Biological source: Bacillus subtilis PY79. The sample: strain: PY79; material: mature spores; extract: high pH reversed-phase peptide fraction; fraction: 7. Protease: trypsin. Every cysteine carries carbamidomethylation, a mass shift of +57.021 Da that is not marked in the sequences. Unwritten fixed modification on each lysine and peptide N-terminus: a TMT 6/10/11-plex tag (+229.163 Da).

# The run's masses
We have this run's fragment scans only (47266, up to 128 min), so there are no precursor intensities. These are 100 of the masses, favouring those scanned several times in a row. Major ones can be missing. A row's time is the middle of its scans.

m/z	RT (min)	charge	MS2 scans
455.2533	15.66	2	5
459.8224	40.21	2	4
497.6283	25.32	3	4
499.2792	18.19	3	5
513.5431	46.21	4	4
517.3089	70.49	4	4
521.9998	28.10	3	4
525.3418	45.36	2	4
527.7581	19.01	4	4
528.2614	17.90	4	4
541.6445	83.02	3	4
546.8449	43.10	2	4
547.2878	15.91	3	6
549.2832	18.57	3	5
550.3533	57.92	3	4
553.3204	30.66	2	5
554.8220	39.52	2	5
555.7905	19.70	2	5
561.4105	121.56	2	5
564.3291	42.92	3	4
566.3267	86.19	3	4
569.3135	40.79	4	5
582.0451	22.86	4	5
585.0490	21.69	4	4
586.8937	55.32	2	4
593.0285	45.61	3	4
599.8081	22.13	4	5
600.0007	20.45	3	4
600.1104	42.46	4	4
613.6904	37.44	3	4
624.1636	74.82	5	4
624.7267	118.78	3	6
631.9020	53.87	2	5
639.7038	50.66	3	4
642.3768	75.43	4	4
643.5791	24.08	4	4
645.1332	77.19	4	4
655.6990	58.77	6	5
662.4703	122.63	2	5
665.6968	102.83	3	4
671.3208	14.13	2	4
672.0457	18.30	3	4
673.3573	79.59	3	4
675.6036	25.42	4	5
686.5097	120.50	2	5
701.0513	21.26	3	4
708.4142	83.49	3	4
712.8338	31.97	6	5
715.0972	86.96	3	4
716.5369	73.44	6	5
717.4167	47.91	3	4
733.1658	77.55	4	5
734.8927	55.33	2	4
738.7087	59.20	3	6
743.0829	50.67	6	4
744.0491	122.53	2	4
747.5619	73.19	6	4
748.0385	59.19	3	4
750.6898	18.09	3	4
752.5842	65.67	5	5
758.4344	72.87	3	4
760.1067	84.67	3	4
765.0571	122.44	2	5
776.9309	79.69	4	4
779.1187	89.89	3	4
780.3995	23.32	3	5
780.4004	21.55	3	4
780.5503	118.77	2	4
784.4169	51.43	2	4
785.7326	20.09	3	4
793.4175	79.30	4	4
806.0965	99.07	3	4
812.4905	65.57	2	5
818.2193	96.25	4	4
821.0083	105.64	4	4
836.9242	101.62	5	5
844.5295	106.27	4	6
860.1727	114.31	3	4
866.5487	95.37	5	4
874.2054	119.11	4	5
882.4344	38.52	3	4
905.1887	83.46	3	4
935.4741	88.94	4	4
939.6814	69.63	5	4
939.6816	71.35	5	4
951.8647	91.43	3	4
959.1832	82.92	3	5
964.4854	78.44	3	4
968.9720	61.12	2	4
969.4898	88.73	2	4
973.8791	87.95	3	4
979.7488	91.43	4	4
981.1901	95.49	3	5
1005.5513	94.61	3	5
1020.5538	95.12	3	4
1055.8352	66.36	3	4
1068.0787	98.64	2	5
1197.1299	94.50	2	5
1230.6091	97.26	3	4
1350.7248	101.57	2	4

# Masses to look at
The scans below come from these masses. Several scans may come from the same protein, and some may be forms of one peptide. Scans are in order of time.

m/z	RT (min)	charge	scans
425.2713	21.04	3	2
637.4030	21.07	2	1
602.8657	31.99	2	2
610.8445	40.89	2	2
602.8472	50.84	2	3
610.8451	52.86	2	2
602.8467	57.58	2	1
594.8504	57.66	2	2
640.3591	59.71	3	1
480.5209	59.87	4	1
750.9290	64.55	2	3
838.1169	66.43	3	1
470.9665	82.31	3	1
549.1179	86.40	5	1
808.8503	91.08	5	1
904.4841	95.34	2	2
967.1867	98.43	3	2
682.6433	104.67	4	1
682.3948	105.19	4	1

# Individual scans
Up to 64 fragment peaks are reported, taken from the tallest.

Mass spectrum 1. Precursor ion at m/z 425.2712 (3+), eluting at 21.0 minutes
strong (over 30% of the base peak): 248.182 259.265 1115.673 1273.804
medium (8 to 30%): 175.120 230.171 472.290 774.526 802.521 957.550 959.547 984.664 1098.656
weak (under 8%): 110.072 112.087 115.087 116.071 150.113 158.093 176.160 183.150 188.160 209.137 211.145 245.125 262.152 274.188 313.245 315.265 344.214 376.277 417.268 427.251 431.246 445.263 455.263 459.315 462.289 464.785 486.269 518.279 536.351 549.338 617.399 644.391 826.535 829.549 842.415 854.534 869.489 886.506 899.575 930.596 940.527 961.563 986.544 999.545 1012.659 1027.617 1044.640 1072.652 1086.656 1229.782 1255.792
Possible identities:
#1 NTKPLSR [99%]
From: Spore coat protein W (cotW, Q08310)
Fragment assignments: 175.120 y1+, 262.152 y2+, 472.290 y4+, 829.549 y5+, 930.596 y6+, 344.214 b1+, 445.263 b2+, 802.521 b3+, 899.575 b4+, 1012.659 b5+, 158.093 y1-NH3+, 245.125 y2-NH3+, 455.263 y4-NH3+, 427.251 b2-H2O+, 417.268 a2+, 774.526 a3+, 984.664 a5+, 1273.804 prec+, 112.087 imm R-NH3, 230.171 whole tag

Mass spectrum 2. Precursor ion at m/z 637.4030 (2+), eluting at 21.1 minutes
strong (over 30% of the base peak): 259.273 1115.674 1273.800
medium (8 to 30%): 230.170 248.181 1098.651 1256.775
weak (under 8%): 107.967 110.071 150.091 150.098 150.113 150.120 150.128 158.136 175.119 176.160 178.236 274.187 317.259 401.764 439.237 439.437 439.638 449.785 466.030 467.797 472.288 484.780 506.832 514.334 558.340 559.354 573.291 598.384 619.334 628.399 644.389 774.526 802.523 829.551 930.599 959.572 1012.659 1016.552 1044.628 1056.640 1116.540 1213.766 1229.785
The same neutral mass as scan 1, at another charge and at about the same time. Recurring here: scan 1's b3+, b5+, y1+, y4+, y5+ and y6+.
Possible identities:
#1 NTKPLSR [90%]
From: Spore coat protein W (cotW, Q08310)
Fragment assignments: 175.119 y1+, 472.288 y4+, 829.551 y5+, 930.599 y6+, 802.523 b3+, 1012.659 b5+, 506.832 b5++, 774.526 a3+, 628.399 prec-H2O++, 1273.800 prec+, 230.170 whole tag

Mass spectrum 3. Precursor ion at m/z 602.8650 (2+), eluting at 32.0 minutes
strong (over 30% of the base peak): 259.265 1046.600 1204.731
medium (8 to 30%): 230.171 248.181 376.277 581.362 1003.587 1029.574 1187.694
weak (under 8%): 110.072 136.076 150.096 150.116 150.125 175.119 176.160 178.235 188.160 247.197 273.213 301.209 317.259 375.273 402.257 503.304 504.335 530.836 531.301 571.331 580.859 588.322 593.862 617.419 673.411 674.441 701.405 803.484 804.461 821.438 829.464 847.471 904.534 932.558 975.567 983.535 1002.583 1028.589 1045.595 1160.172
Possible identities:
#1 ATEGLQK [90%]
From: Pyruvate dehydrogenase E1 component subunit beta (pdhB, P21882)
Fragment assignments: 376.277 y1+, 504.335 y2+, 617.419 y3+, 674.441 y4+, 803.484 y5+, 904.534 y6+, 301.209 b1+, 402.257 b2+, 531.301 b3+, 588.322 b4+, 701.405 b5+, 829.464 b6+, 273.213 a1+, 503.304 a3+, 673.411 a5+, 593.862 prec-H2O++, 1204.731 prec+, 230.171 whole tag

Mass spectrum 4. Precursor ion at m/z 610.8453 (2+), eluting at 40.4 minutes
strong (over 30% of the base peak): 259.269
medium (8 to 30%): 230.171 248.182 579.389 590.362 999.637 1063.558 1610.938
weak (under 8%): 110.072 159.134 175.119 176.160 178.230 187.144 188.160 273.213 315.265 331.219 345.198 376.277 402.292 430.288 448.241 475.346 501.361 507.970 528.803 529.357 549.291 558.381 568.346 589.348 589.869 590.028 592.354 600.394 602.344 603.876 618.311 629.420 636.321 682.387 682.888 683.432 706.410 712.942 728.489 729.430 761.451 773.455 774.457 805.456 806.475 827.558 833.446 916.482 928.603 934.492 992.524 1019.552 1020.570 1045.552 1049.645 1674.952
Possible identities:
#1 W[+31.9898]TSPVTIR [40%]
#2 another sequence or form [60%]
From: Pyruvate dehydrogenase E1 component subunit beta (pdhB, P21882), if the peptide is right
Fragment assignments: 175.119 y1+, 773.455 y7+, 448.241 b1+, 549.291 b2+, 636.321 b3+, 568.346 y5-NH3+, 618.311 b3-H2O+, 230.171 whole tag

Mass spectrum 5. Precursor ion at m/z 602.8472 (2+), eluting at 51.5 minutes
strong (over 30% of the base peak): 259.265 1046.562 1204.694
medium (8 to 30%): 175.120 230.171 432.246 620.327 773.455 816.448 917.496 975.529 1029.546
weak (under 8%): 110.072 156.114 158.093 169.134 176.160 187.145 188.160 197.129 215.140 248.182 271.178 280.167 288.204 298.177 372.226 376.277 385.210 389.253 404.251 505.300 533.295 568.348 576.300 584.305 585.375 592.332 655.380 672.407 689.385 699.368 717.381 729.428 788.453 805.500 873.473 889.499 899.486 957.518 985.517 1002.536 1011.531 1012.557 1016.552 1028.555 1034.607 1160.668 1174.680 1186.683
Possible identities:
#1 W[+15.9949]TSPVTIR [90%]
From: Pyruvate dehydrogenase E1 component subunit beta (pdhB, P21882)
Fragment assignments: 175.120 y1+, 288.204 y2+, 389.253 y3+, 585.375 y5+, 672.407 y6+, 773.455 y7+, 432.246 b1+, 533.295 b2+, 620.327 b3+, 717.381 b4+, 816.448 b5+, 917.496 b6+, 158.093 y1-NH3+, 271.178 y2-NH3+, 372.226 y3-NH3+, 568.348 y5-NH3+, 655.380 y6-NH3+, 699.368 b4-H2O+, 899.486 b6-H2O+, 404.251 a1+, 505.300 a2+, 592.332 a3+, 689.385 a4+, 788.453 a5+, 889.499 a6+, 1204.694 prec+, 280.167 internal PVT-H2O, 298.177 internal PVT, 385.210 internal TSPV, 230.171 whole tag

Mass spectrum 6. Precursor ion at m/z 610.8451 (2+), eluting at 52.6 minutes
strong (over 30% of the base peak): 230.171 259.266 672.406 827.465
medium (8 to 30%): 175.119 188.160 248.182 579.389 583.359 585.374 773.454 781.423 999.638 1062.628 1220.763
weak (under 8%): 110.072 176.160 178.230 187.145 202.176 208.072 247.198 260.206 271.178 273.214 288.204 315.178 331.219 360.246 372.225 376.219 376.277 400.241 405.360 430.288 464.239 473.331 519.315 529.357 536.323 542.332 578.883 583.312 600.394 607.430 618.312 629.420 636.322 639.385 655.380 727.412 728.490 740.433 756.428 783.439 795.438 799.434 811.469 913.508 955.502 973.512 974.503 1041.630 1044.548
Against scan 5, this peptide measures about 16.00 Da heavier. Recurring here: that scan's y1+, y2+, y5+, y6+ and y7+. Shifted by that mass: scan 5's b3+ to 636.322.
Possible identities:
#1 W[+31.9898]TSPVTIR [90%]
From: Pyruvate dehydrogenase E1 component subunit beta (pdhB, P21882)
Fragment assignments: 175.119 y1+, 288.204 y2+, 585.374 y5+, 672.406 y6+, 773.454 y7+, 636.322 b3+, 271.178 y2-NH3+, 372.225 y3-NH3+, 655.380 y6-NH3+, 756.428 y7-NH3+, 618.312 b3-H2O+, 230.171 whole tag

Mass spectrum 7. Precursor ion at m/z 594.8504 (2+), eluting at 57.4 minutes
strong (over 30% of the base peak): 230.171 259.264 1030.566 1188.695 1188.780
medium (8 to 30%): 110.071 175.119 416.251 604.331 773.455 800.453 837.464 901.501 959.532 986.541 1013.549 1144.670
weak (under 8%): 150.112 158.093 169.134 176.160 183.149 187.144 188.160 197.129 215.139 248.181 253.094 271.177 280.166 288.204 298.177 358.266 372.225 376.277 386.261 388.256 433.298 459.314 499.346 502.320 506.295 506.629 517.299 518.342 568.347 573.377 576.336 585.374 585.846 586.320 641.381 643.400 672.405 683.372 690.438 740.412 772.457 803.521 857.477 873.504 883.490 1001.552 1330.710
Relative to scan 5, the neutral mass is about 15.99 Da lighter. Recurring here: that scan's y1+, y2+, y5+, y6+ and y7+. Moved by the same mass: that scan's b1+ to 416.251, b2+ to 517.299, b3+ to 604.331, b5+ to 800.453, b6+ to 901.501.
Possible identities:
#1 WTSPVTIR [99%]
From: Pyruvate dehydrogenase E1 component subunit beta (pdhB, P21882)
Fragment assignments: 175.119 y1+, 288.204 y2+, 585.374 y5+, 672.405 y6+, 773.455 y7+, 416.251 b1+, 517.299 b2+, 604.331 b3+, 800.453 b5+, 901.501 b6+, 158.093 y1-NH3+, 271.177 y2-NH3+, 372.225 y3-NH3+, 568.347 y5-NH3+, 586.320 b3-H2O+, 683.372 b4-H2O+, 883.490 b6-H2O+, 388.256 a1+, 576.336 a3+, 772.457 a5+, 873.504 a6+, 585.846 prec-H2O++, 1188.695 prec+, 280.166 internal PVT-H2O, 298.177 internal PVT, 230.171 whole tag

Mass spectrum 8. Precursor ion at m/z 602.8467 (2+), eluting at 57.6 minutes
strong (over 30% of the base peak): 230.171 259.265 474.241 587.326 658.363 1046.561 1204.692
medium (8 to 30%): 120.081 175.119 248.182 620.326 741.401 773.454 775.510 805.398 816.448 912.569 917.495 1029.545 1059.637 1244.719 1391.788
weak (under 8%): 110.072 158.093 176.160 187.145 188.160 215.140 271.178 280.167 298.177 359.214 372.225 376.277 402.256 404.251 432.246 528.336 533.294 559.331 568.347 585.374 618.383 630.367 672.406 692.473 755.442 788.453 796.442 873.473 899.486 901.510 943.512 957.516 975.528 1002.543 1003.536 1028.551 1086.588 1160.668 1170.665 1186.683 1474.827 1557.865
Possible identities:
#1 W[+15.9949]TSPVTIR [40%]
#2 another sequence or form [60%]
From: Pyruvate dehydrogenase E1 component subunit beta (pdhB, P21882), if the peptide is right
Fragment assignments: 175.119 y1+, 585.374 y5+, 672.406 y6+, 773.454 y7+, 432.246 b1+, 533.294 b2+, 620.326 b3+, 816.448 b5+, 917.495 b6+, 158.093 y1-NH3+, 271.178 y2-NH3+, 372.225 y3-NH3+, 568.347 y5-NH3+, 755.442 y7-H2O+, 899.486 b6-H2O+, 404.251 a1+, 788.453 a5+, 1204.692 prec+, 230.171 whole tag

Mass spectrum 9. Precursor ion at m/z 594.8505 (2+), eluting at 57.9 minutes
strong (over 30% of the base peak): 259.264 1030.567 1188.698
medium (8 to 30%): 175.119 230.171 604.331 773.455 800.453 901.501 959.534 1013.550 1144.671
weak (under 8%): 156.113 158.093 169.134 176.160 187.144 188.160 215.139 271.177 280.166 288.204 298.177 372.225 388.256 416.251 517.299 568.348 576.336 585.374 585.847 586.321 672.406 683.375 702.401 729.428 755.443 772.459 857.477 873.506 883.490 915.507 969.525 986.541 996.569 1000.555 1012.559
Same precursor as scan 7. Shared peaks include scan 7's b3+, b5+, b6+, y1+, y2+, y5+, y6+ and y7+.
Possible identities:
#1 WTSPVTIR [99%]
From: Pyruvate dehydrogenase E1 component subunit beta (pdhB, P21882)
Fragment assignments: 175.119 y1+, 288.204 y2+, 585.374 y5+, 672.406 y6+, 773.455 y7+, 416.251 b1+, 517.299 b2+, 604.331 b3+, 800.453 b5+, 901.501 b6+, 158.093 y1-NH3+, 271.177 y2-NH3+, 372.225 y3-NH3+, 568.348 y5-NH3+, 755.443 y7-H2O+, 586.321 b3-H2O+, 683.375 b4-H2O+, 883.490 b6-H2O+, 996.569 b7-H2O+, 388.256 a1+, 576.336 a3+, 772.459 a5+, 873.506 a6+, 585.847 prec-H2O++, 1188.698 prec+, 280.166 internal PVT-H2O, 298.177 internal PVT, 230.171 whole tag

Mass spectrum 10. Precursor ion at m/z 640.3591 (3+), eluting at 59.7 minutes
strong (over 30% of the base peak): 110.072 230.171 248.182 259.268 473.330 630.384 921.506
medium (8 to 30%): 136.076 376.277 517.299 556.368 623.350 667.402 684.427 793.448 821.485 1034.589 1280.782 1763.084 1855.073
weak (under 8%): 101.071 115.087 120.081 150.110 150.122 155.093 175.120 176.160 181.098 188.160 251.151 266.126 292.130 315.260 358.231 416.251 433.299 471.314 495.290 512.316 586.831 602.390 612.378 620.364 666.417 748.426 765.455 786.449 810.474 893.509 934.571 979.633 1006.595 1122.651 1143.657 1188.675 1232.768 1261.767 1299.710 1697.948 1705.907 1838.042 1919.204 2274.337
Possible identities:
#1 WTIYQLHQM[+15.9949]PK [99%]
From: Uncharacterized protein YlbN (ylbN, O34445)
Fragment assignments: 376.277 y1+, 473.330 y2+, 620.364 y3+, 748.426 y4+, 416.251 b1+, 517.299 b2+, 630.384 b3+, 793.448 b4+, 921.506 b5+, 1034.589 b6+, 1299.710 b8+, 556.368 y3-CH4SO+, 684.427 y4-CH4SO+, 821.485 y5-CH4SO+, 934.571 y6-CH4SO+, 612.378 b3-H2O+, 602.390 a3+, 765.455 a4+, 893.509 a5+, 1006.595 a6+, 251.151 internal LH, 266.126 internal HQ, 292.130 internal YQ, 101.071 imm Q, 110.072 imm H, 136.076 imm Y, 230.171 whole tag

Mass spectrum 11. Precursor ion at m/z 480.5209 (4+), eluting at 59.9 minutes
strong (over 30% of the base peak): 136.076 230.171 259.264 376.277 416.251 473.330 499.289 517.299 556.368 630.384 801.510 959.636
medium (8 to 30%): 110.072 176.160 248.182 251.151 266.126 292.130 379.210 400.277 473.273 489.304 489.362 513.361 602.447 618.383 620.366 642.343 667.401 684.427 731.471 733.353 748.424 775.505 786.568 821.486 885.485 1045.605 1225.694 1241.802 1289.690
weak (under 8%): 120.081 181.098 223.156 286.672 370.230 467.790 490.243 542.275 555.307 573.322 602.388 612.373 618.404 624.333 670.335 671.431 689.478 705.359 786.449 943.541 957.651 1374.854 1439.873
The same neutral mass as scan 10, in a different charge state and at about the same time. Shared peaks include scan 10's b1+, b2+, b3+, y1+, y2+, y3+ and y4+.
Possible identities:
#1 WTIYQLHQM[+15.9949]PK [99%]
From: Uncharacterized protein YlbN (ylbN, O34445)
Fragment assignments: 376.277 y1+, 473.330 y2+, 620.366 y3+, 748.424 y4+, 885.485 y5+, 1289.690 y8+, 416.251 b1+, 517.299 b2+, 630.384 b3+, 556.368 y3-CH4SO+, 684.427 y4-CH4SO+, 821.486 y5-CH4SO+, 555.307 y7-NH3++, 1225.694 y8-CH4SO+, 499.289 b2-H2O+, 612.373 b3-H2O+, 489.304 a2+, 602.388 a3+, 379.210 internal QLH, 542.275 internal YQLH, 110.072 imm H, 136.076 imm Y, 230.171 whole tag

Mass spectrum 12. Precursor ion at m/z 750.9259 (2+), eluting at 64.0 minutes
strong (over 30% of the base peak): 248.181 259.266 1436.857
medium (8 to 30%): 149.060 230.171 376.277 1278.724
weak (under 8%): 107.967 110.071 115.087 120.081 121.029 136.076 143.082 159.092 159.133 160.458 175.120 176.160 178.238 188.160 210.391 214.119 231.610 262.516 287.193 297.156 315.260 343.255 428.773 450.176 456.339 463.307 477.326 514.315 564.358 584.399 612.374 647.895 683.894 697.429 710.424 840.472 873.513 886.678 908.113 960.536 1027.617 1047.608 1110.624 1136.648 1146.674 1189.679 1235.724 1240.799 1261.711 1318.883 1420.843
Possible identities: unidentified

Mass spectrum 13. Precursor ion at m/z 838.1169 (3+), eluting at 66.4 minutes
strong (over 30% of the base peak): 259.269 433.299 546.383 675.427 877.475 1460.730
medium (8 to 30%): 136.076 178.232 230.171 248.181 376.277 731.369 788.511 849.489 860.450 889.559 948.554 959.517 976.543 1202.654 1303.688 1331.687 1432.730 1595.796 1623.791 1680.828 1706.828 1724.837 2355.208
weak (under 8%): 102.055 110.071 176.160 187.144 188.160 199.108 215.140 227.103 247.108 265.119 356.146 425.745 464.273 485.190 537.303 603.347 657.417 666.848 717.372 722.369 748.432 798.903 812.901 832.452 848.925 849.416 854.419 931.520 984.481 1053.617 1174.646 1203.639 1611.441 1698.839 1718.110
Possible identities:
#1 SFRQEVPEEEYTIELGK [99%]
From: Pyruvate dehydrogenase E1 component subunit beta (pdhB, P21882)
Fragment assignments: 376.277 y1+, 433.299 y2+, 546.383 y3+, 675.427 y4+, 788.511 y5+, 889.559 y6+, 464.273 b2+, 748.432 b4+, 877.475 b5+, 976.543 b6+, 537.303 b7++, 1331.687 b9+, 1460.730 b10+, 1623.791 b11+, 1724.837 b12+, 657.417 y4-H2O+, 603.347 b3-NH3+, 860.450 b5-NH3+, 959.517 b6-NH3+, 1706.828 b12-H2O+, 948.554 a6+, 1303.688 a9+, 1432.730 a10+, 1595.796 a11+, 187.144 internal TI-CO, 199.108 internal PE-CO, 215.140 internal TI, 227.103 internal PE, 247.108 internal YT-H2O, 265.119 internal YT, 356.146 internal PEE, 485.190 internal PEEE, 102.055 imm E, 136.076 imm Y, 230.171 whole tag

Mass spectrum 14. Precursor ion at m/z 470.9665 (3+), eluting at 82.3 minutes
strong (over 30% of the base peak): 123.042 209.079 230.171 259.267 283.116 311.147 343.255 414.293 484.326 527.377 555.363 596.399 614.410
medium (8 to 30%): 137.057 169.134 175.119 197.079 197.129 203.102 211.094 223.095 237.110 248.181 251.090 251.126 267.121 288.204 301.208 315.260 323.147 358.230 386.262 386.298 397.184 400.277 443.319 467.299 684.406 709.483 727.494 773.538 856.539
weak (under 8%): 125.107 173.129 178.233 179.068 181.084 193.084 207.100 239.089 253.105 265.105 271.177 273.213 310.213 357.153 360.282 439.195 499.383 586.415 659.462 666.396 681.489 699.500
Possible identities:
#1 AILSLEAPVLR [99%]
From: Pyruvate dehydrogenase E1 component subunit beta (pdhB, P21882)
Fragment assignments: 175.119 y1+, 288.204 y2+, 484.326 y4+, 555.363 y5+, 684.406 y6+, 301.208 b1+, 414.293 b2+, 527.377 b3+, 614.410 b4+, 727.494 b5+, 856.539 b6+, 271.177 y2-NH3+, 467.299 y4-NH3+, 666.396 y6-H2O+, 596.399 b4-H2O+, 709.483 b5-H2O+, 273.213 a1+, 386.298 a2+, 499.383 a3+, 586.415 a4+, 699.500 a5+, 310.213 internal PVL, 230.171 whole tag

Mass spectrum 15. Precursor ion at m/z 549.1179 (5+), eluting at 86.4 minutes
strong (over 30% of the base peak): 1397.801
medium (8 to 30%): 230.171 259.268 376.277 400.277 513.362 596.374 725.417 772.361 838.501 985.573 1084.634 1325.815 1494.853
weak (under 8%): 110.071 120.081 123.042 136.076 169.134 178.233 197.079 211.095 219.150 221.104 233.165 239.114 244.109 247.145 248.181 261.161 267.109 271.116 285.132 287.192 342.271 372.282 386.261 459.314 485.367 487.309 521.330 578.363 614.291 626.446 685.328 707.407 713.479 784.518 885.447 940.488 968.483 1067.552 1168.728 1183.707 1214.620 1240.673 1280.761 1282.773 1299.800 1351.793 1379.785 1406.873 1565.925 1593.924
Possible identities:
#1 GLLISAIRDNDPVVFLEHM[+15.9949]K [90%]
From: Pyruvate dehydrogenase E1 component subunit beta (pdhB, P21882)
Fragment assignments: 376.277 y1+, 287.192 b1+, 400.277 b2+, 513.362 b3+, 626.446 b4+, 713.479 b5+, 784.518 b6+, 1168.728 b9+, 1282.773 b10+, 1397.801 b11+, 1494.853 b12+, 1593.924 b13+, 459.314 y2-CH4SO+, 596.374 y3-CH4SO+, 725.417 y4-CH4SO+, 838.501 y5-CH4SO+, 985.573 y6-CH4SO+, 1084.634 y7-CH4SO+, 1183.707 y8-CH4SO+, 1280.761 y9-CH4SO+, 1379.785 b11-H2O+, 372.282 a2+, 485.367 a3+, 1565.925 a13+, 219.150 internal VF-CO, 233.165 internal FL-CO, 239.114 internal EH-CO, 247.145 internal VF, 261.161 internal FL, 267.109 internal EH, 110.071 imm H, 120.081 imm F, 230.171 whole tag

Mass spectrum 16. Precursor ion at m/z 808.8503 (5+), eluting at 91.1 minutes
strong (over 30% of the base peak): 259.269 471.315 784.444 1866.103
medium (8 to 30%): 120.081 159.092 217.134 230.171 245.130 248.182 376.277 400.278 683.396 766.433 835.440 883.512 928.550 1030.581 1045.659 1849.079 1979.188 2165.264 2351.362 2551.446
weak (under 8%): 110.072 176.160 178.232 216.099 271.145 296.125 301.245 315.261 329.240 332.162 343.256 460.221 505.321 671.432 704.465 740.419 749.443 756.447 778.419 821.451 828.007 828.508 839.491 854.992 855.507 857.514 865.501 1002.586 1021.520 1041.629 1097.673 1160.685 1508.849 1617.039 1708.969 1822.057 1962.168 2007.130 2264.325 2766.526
Possible identities:
#1 VAAPDTVFPFSQAESVWLPNHKDVLETARK [99%]
From: Pyruvate dehydrogenase E1 component subunit beta (pdhB, P21882)
Fragment assignments: 376.277 y1+, 704.465 y4+, 1045.659 y7+, 1160.685 y8+, 828.007 y10++, 1866.103 y12+, 1979.188 y13+, 2165.264 y14+, 2264.325 y15+, 2351.362 y16+, 2551.446 y18+, 2766.526 y20+, 329.240 b1+, 400.278 b2+, 471.315 b3+, 683.396 b5+, 784.444 b6+, 883.512 b7+, 1030.581 b8+, 1849.079 y12-NH3+, 1962.168 y13-NH3+, 766.433 b6-H2O+, 865.501 b7-H2O+, 301.245 a1+, 756.447 a6+, 1002.586 a8+, 216.099 internal SQ, 217.134 internal FP-CO, 245.130 internal FP, 332.162 internal PFS, 460.221 internal PFSQ, 821.451 internal PNHKD, 110.072 imm H, 120.081 imm F, 159.092 imm W, 230.171 whole tag, 828.508 y10++ iso1

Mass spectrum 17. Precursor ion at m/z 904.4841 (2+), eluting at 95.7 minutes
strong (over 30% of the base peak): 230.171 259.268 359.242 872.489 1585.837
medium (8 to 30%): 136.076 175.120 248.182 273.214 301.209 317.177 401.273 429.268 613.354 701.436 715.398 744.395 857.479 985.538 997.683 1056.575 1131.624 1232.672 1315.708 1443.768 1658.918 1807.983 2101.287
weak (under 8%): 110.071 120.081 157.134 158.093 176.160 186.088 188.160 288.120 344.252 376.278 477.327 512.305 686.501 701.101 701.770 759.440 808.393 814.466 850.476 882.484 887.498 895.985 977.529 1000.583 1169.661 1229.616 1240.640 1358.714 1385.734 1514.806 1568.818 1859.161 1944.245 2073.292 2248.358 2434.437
Possible identities:
#1 AQM[+15.9949]TMIQAITDALR [99%]
From: Pyruvate dehydrogenase E1 component subunit beta (pdhB, P21882)
Fragment assignments: 175.120 y1+, 359.242 y3+, 759.440 y7+, 887.498 y8+, 1000.583 y9+, 1131.624 y10+, 1232.672 y11+, 301.209 b1+, 429.268 b2+, 808.393 b5+, 158.093 y1-NH3+, 1315.708 y12-CH4SO+, 1443.768 y13-CH4SO+, 512.305 b3-CH4SO+, 613.354 b4-CH4SO+, 744.395 b5-CH4SO+, 857.479 b6-CH4SO+, 985.538 b7-CH4SO+, 1056.575 b8-CH4SO+, 1169.661 b9-CH4SO+, 1385.734 b11-CH4SO+, 273.214 a1+, 401.273 a2+, 872.489 prec-CH4SO++, 288.120 internal TDA, 230.171 whole tag

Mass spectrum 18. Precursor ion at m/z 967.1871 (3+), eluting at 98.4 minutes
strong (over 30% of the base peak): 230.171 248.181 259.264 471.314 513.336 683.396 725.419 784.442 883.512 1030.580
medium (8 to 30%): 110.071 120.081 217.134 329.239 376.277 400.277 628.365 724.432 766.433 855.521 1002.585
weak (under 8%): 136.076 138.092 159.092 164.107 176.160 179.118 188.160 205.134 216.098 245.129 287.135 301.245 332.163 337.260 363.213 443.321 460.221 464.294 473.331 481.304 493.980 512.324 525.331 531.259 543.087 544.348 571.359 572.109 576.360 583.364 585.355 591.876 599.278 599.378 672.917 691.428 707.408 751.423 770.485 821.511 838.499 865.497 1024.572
Against scan 16, this peptide measures about 1140.68 Da lighter. Recurring here: that scan's b1+, b2+, b3+, b5+, b6+, b7+, b8+ and y1+. Moved by the same mass: scan 16's y12+ to 725.419 (y4+ here), y13+ to 838.499 (y5+ here), y14+ to 1024.572 (y6+ here).
Possible identities:
#1 VAAPDTVFPFSQAESVWLPN[+0.9840]HK [99%]
From: Pyruvate dehydrogenase E1 component subunit beta (pdhB, P21882)
Fragment assignments: 376.277 y1+, 513.336 y2+, 628.365 y3+, 725.419 y4+, 363.213 y4++, 838.499 y5+, 1024.572 y6+, 329.239 b1+, 400.277 b2+, 471.314 b3+, 683.396 b5+, 784.442 b6+, 883.512 b7+, 1030.580 b8+, 707.408 y4-H2O+, 766.433 b6-H2O+, 865.497 b7-H2O+, 301.245 a1+, 443.321 a3+, 855.521 a7+, 1002.585 a8+, 216.098 internal SQ, 217.134 internal FP-CO, 245.129 internal FP, 287.135 internal SQA, 332.163 internal PFS, 460.221 internal PFSQ, 531.259 internal PFSQA, 110.071 imm H, 120.081 imm F, 159.092 imm W, 230.171 whole tag

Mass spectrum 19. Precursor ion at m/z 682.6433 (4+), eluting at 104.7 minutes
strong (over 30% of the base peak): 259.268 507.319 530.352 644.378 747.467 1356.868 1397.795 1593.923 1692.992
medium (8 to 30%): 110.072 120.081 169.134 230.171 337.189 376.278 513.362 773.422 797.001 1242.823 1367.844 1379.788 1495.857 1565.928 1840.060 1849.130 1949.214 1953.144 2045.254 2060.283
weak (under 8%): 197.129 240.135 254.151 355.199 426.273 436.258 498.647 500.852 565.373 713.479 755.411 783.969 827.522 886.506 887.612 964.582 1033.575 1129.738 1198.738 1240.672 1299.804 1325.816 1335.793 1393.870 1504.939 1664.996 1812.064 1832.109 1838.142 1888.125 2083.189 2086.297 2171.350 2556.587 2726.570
Possible identities:
#1 GLLISAIRDNDPVVFLEHMK via the M+2 peak [99%]
From: Pyruvate dehydrogenase E1 component subunit beta (pdhB, P21882)
Fragment assignments: 376.278 y1+, 507.319 y2+, 644.378 y3+, 773.422 y4+, 886.506 y5+, 1033.575 y6+, 513.362 b3+, 713.479 b5+, 1397.795 b11+, 1593.923 b13+, 1692.992 b14+, 1840.060 b15+, 1953.144 b16+, 755.411 y4-H2O+, 1379.788 b11-H2O+, 1565.928 a13+, 1664.996 a14+, 1812.064 a15+, 169.134 internal PV-CO, 197.129 internal PV, 110.072 imm H, 120.081 imm F, 230.171 whole tag

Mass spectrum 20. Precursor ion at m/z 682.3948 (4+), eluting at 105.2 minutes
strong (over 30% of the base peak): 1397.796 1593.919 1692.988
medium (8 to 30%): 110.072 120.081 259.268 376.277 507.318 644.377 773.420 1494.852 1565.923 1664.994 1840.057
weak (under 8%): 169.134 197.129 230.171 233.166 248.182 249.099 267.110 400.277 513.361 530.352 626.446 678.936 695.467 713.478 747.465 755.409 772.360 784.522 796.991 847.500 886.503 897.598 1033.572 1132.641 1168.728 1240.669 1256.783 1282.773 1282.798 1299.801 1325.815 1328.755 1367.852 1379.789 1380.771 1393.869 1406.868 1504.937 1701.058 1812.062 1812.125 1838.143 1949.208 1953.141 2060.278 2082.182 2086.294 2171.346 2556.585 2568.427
Possible identities:
#1 GLLISAIRDNDPVVFLEHMK via the M+1 peak [99%]
From: Pyruvate dehydrogenase E1 component subunit beta (pdhB, P21882)
Fragment assignments: 376.277 y1+, 507.318 y2+, 644.377 y3+, 773.420 y4+, 886.503 y5+, 1033.572 y6+, 1132.641 y7+, 1328.755 y9+, 400.277 b2+, 513.361 b3+, 626.446 b4+, 713.478 b5+, 784.522 b6+, 897.598 b7+, 1168.728 b9+, 1282.773 b10+, 1397.796 b11+, 1494.852 b12+, 1593.919 b13+, 1692.988 b14+, 1840.057 b15+, 1953.141 b16+, 2082.182 b17+, 755.409 y4-H2O+, 695.467 b5-H2O+, 1379.789 b11-H2O+, 1380.771 b11-NH3+, 1565.923 a13+, 1664.994 a14+, 1812.062 a15+, 169.134 internal PV-CO, 197.129 internal PV, 249.099 internal EH-H2O, 267.110 internal EH, 110.072 imm H, 120.081 imm F, 230.171 whole tag

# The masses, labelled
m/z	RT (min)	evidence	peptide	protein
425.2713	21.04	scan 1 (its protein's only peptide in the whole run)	NTKPLSR	cotW (rests on one peptide)
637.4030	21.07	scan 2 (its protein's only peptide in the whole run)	NTKPLSR	cotW (rests on one peptide)
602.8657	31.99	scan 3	ATEGLQK	pdhB
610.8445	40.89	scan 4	W[+31.9898]TSPVTIR (only a guess)	pdhB, if the peptide is right
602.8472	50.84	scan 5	W[+15.9949]TSPVTIR	pdhB
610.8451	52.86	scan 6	W[+31.9898]TSPVTIR	pdhB
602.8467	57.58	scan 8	W[+15.9949]TSPVTIR (only a guess)	pdhB, if the peptide is right
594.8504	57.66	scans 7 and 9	WTSPVTIR	pdhB
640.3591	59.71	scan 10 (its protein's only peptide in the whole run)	WTIYQLHQM[+15.9949]PK	ylbN (rests on one peptide)
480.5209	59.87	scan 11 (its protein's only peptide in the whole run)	WTIYQLHQM[+15.9949]PK	ylbN (rests on one peptide)
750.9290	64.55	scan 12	not assigned	-
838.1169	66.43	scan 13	SFRQEVPEEEYTIELGK	pdhB
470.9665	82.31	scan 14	AILSLEAPVLR	pdhB
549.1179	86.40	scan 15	GLLISAIRDNDPVVFLEHM[+15.9949]K	pdhB
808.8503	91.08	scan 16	VAAPDTVFPFSQAESVWLPNHKDVLETARK	pdhB
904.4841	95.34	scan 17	AQM[+15.9949]TMIQAITDALR	pdhB
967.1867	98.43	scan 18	VAAPDTVFPFSQAESVWLPN[+0.9840]HK	pdhB
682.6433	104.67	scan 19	GLLISAIRDNDPVVFLEHMK via the M+2 peak	pdhB
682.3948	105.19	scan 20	GLLISAIRDNDPVVFLEHMK via the M+1 peak	pdhB

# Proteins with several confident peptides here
- Scans 3, 5, 6, 7, 9, 13, 14, 15, 16, 17, 18, 19 and 20: 8 peptides of Pyruvate dehydrogenase E1 component subunit beta (pdhB, P21882). These scans cover residues 2-15, 40-46, 109-116, 156-175, 179-195 and 281-321 of its 325 residues. Scans 4 and 8 may belong here too.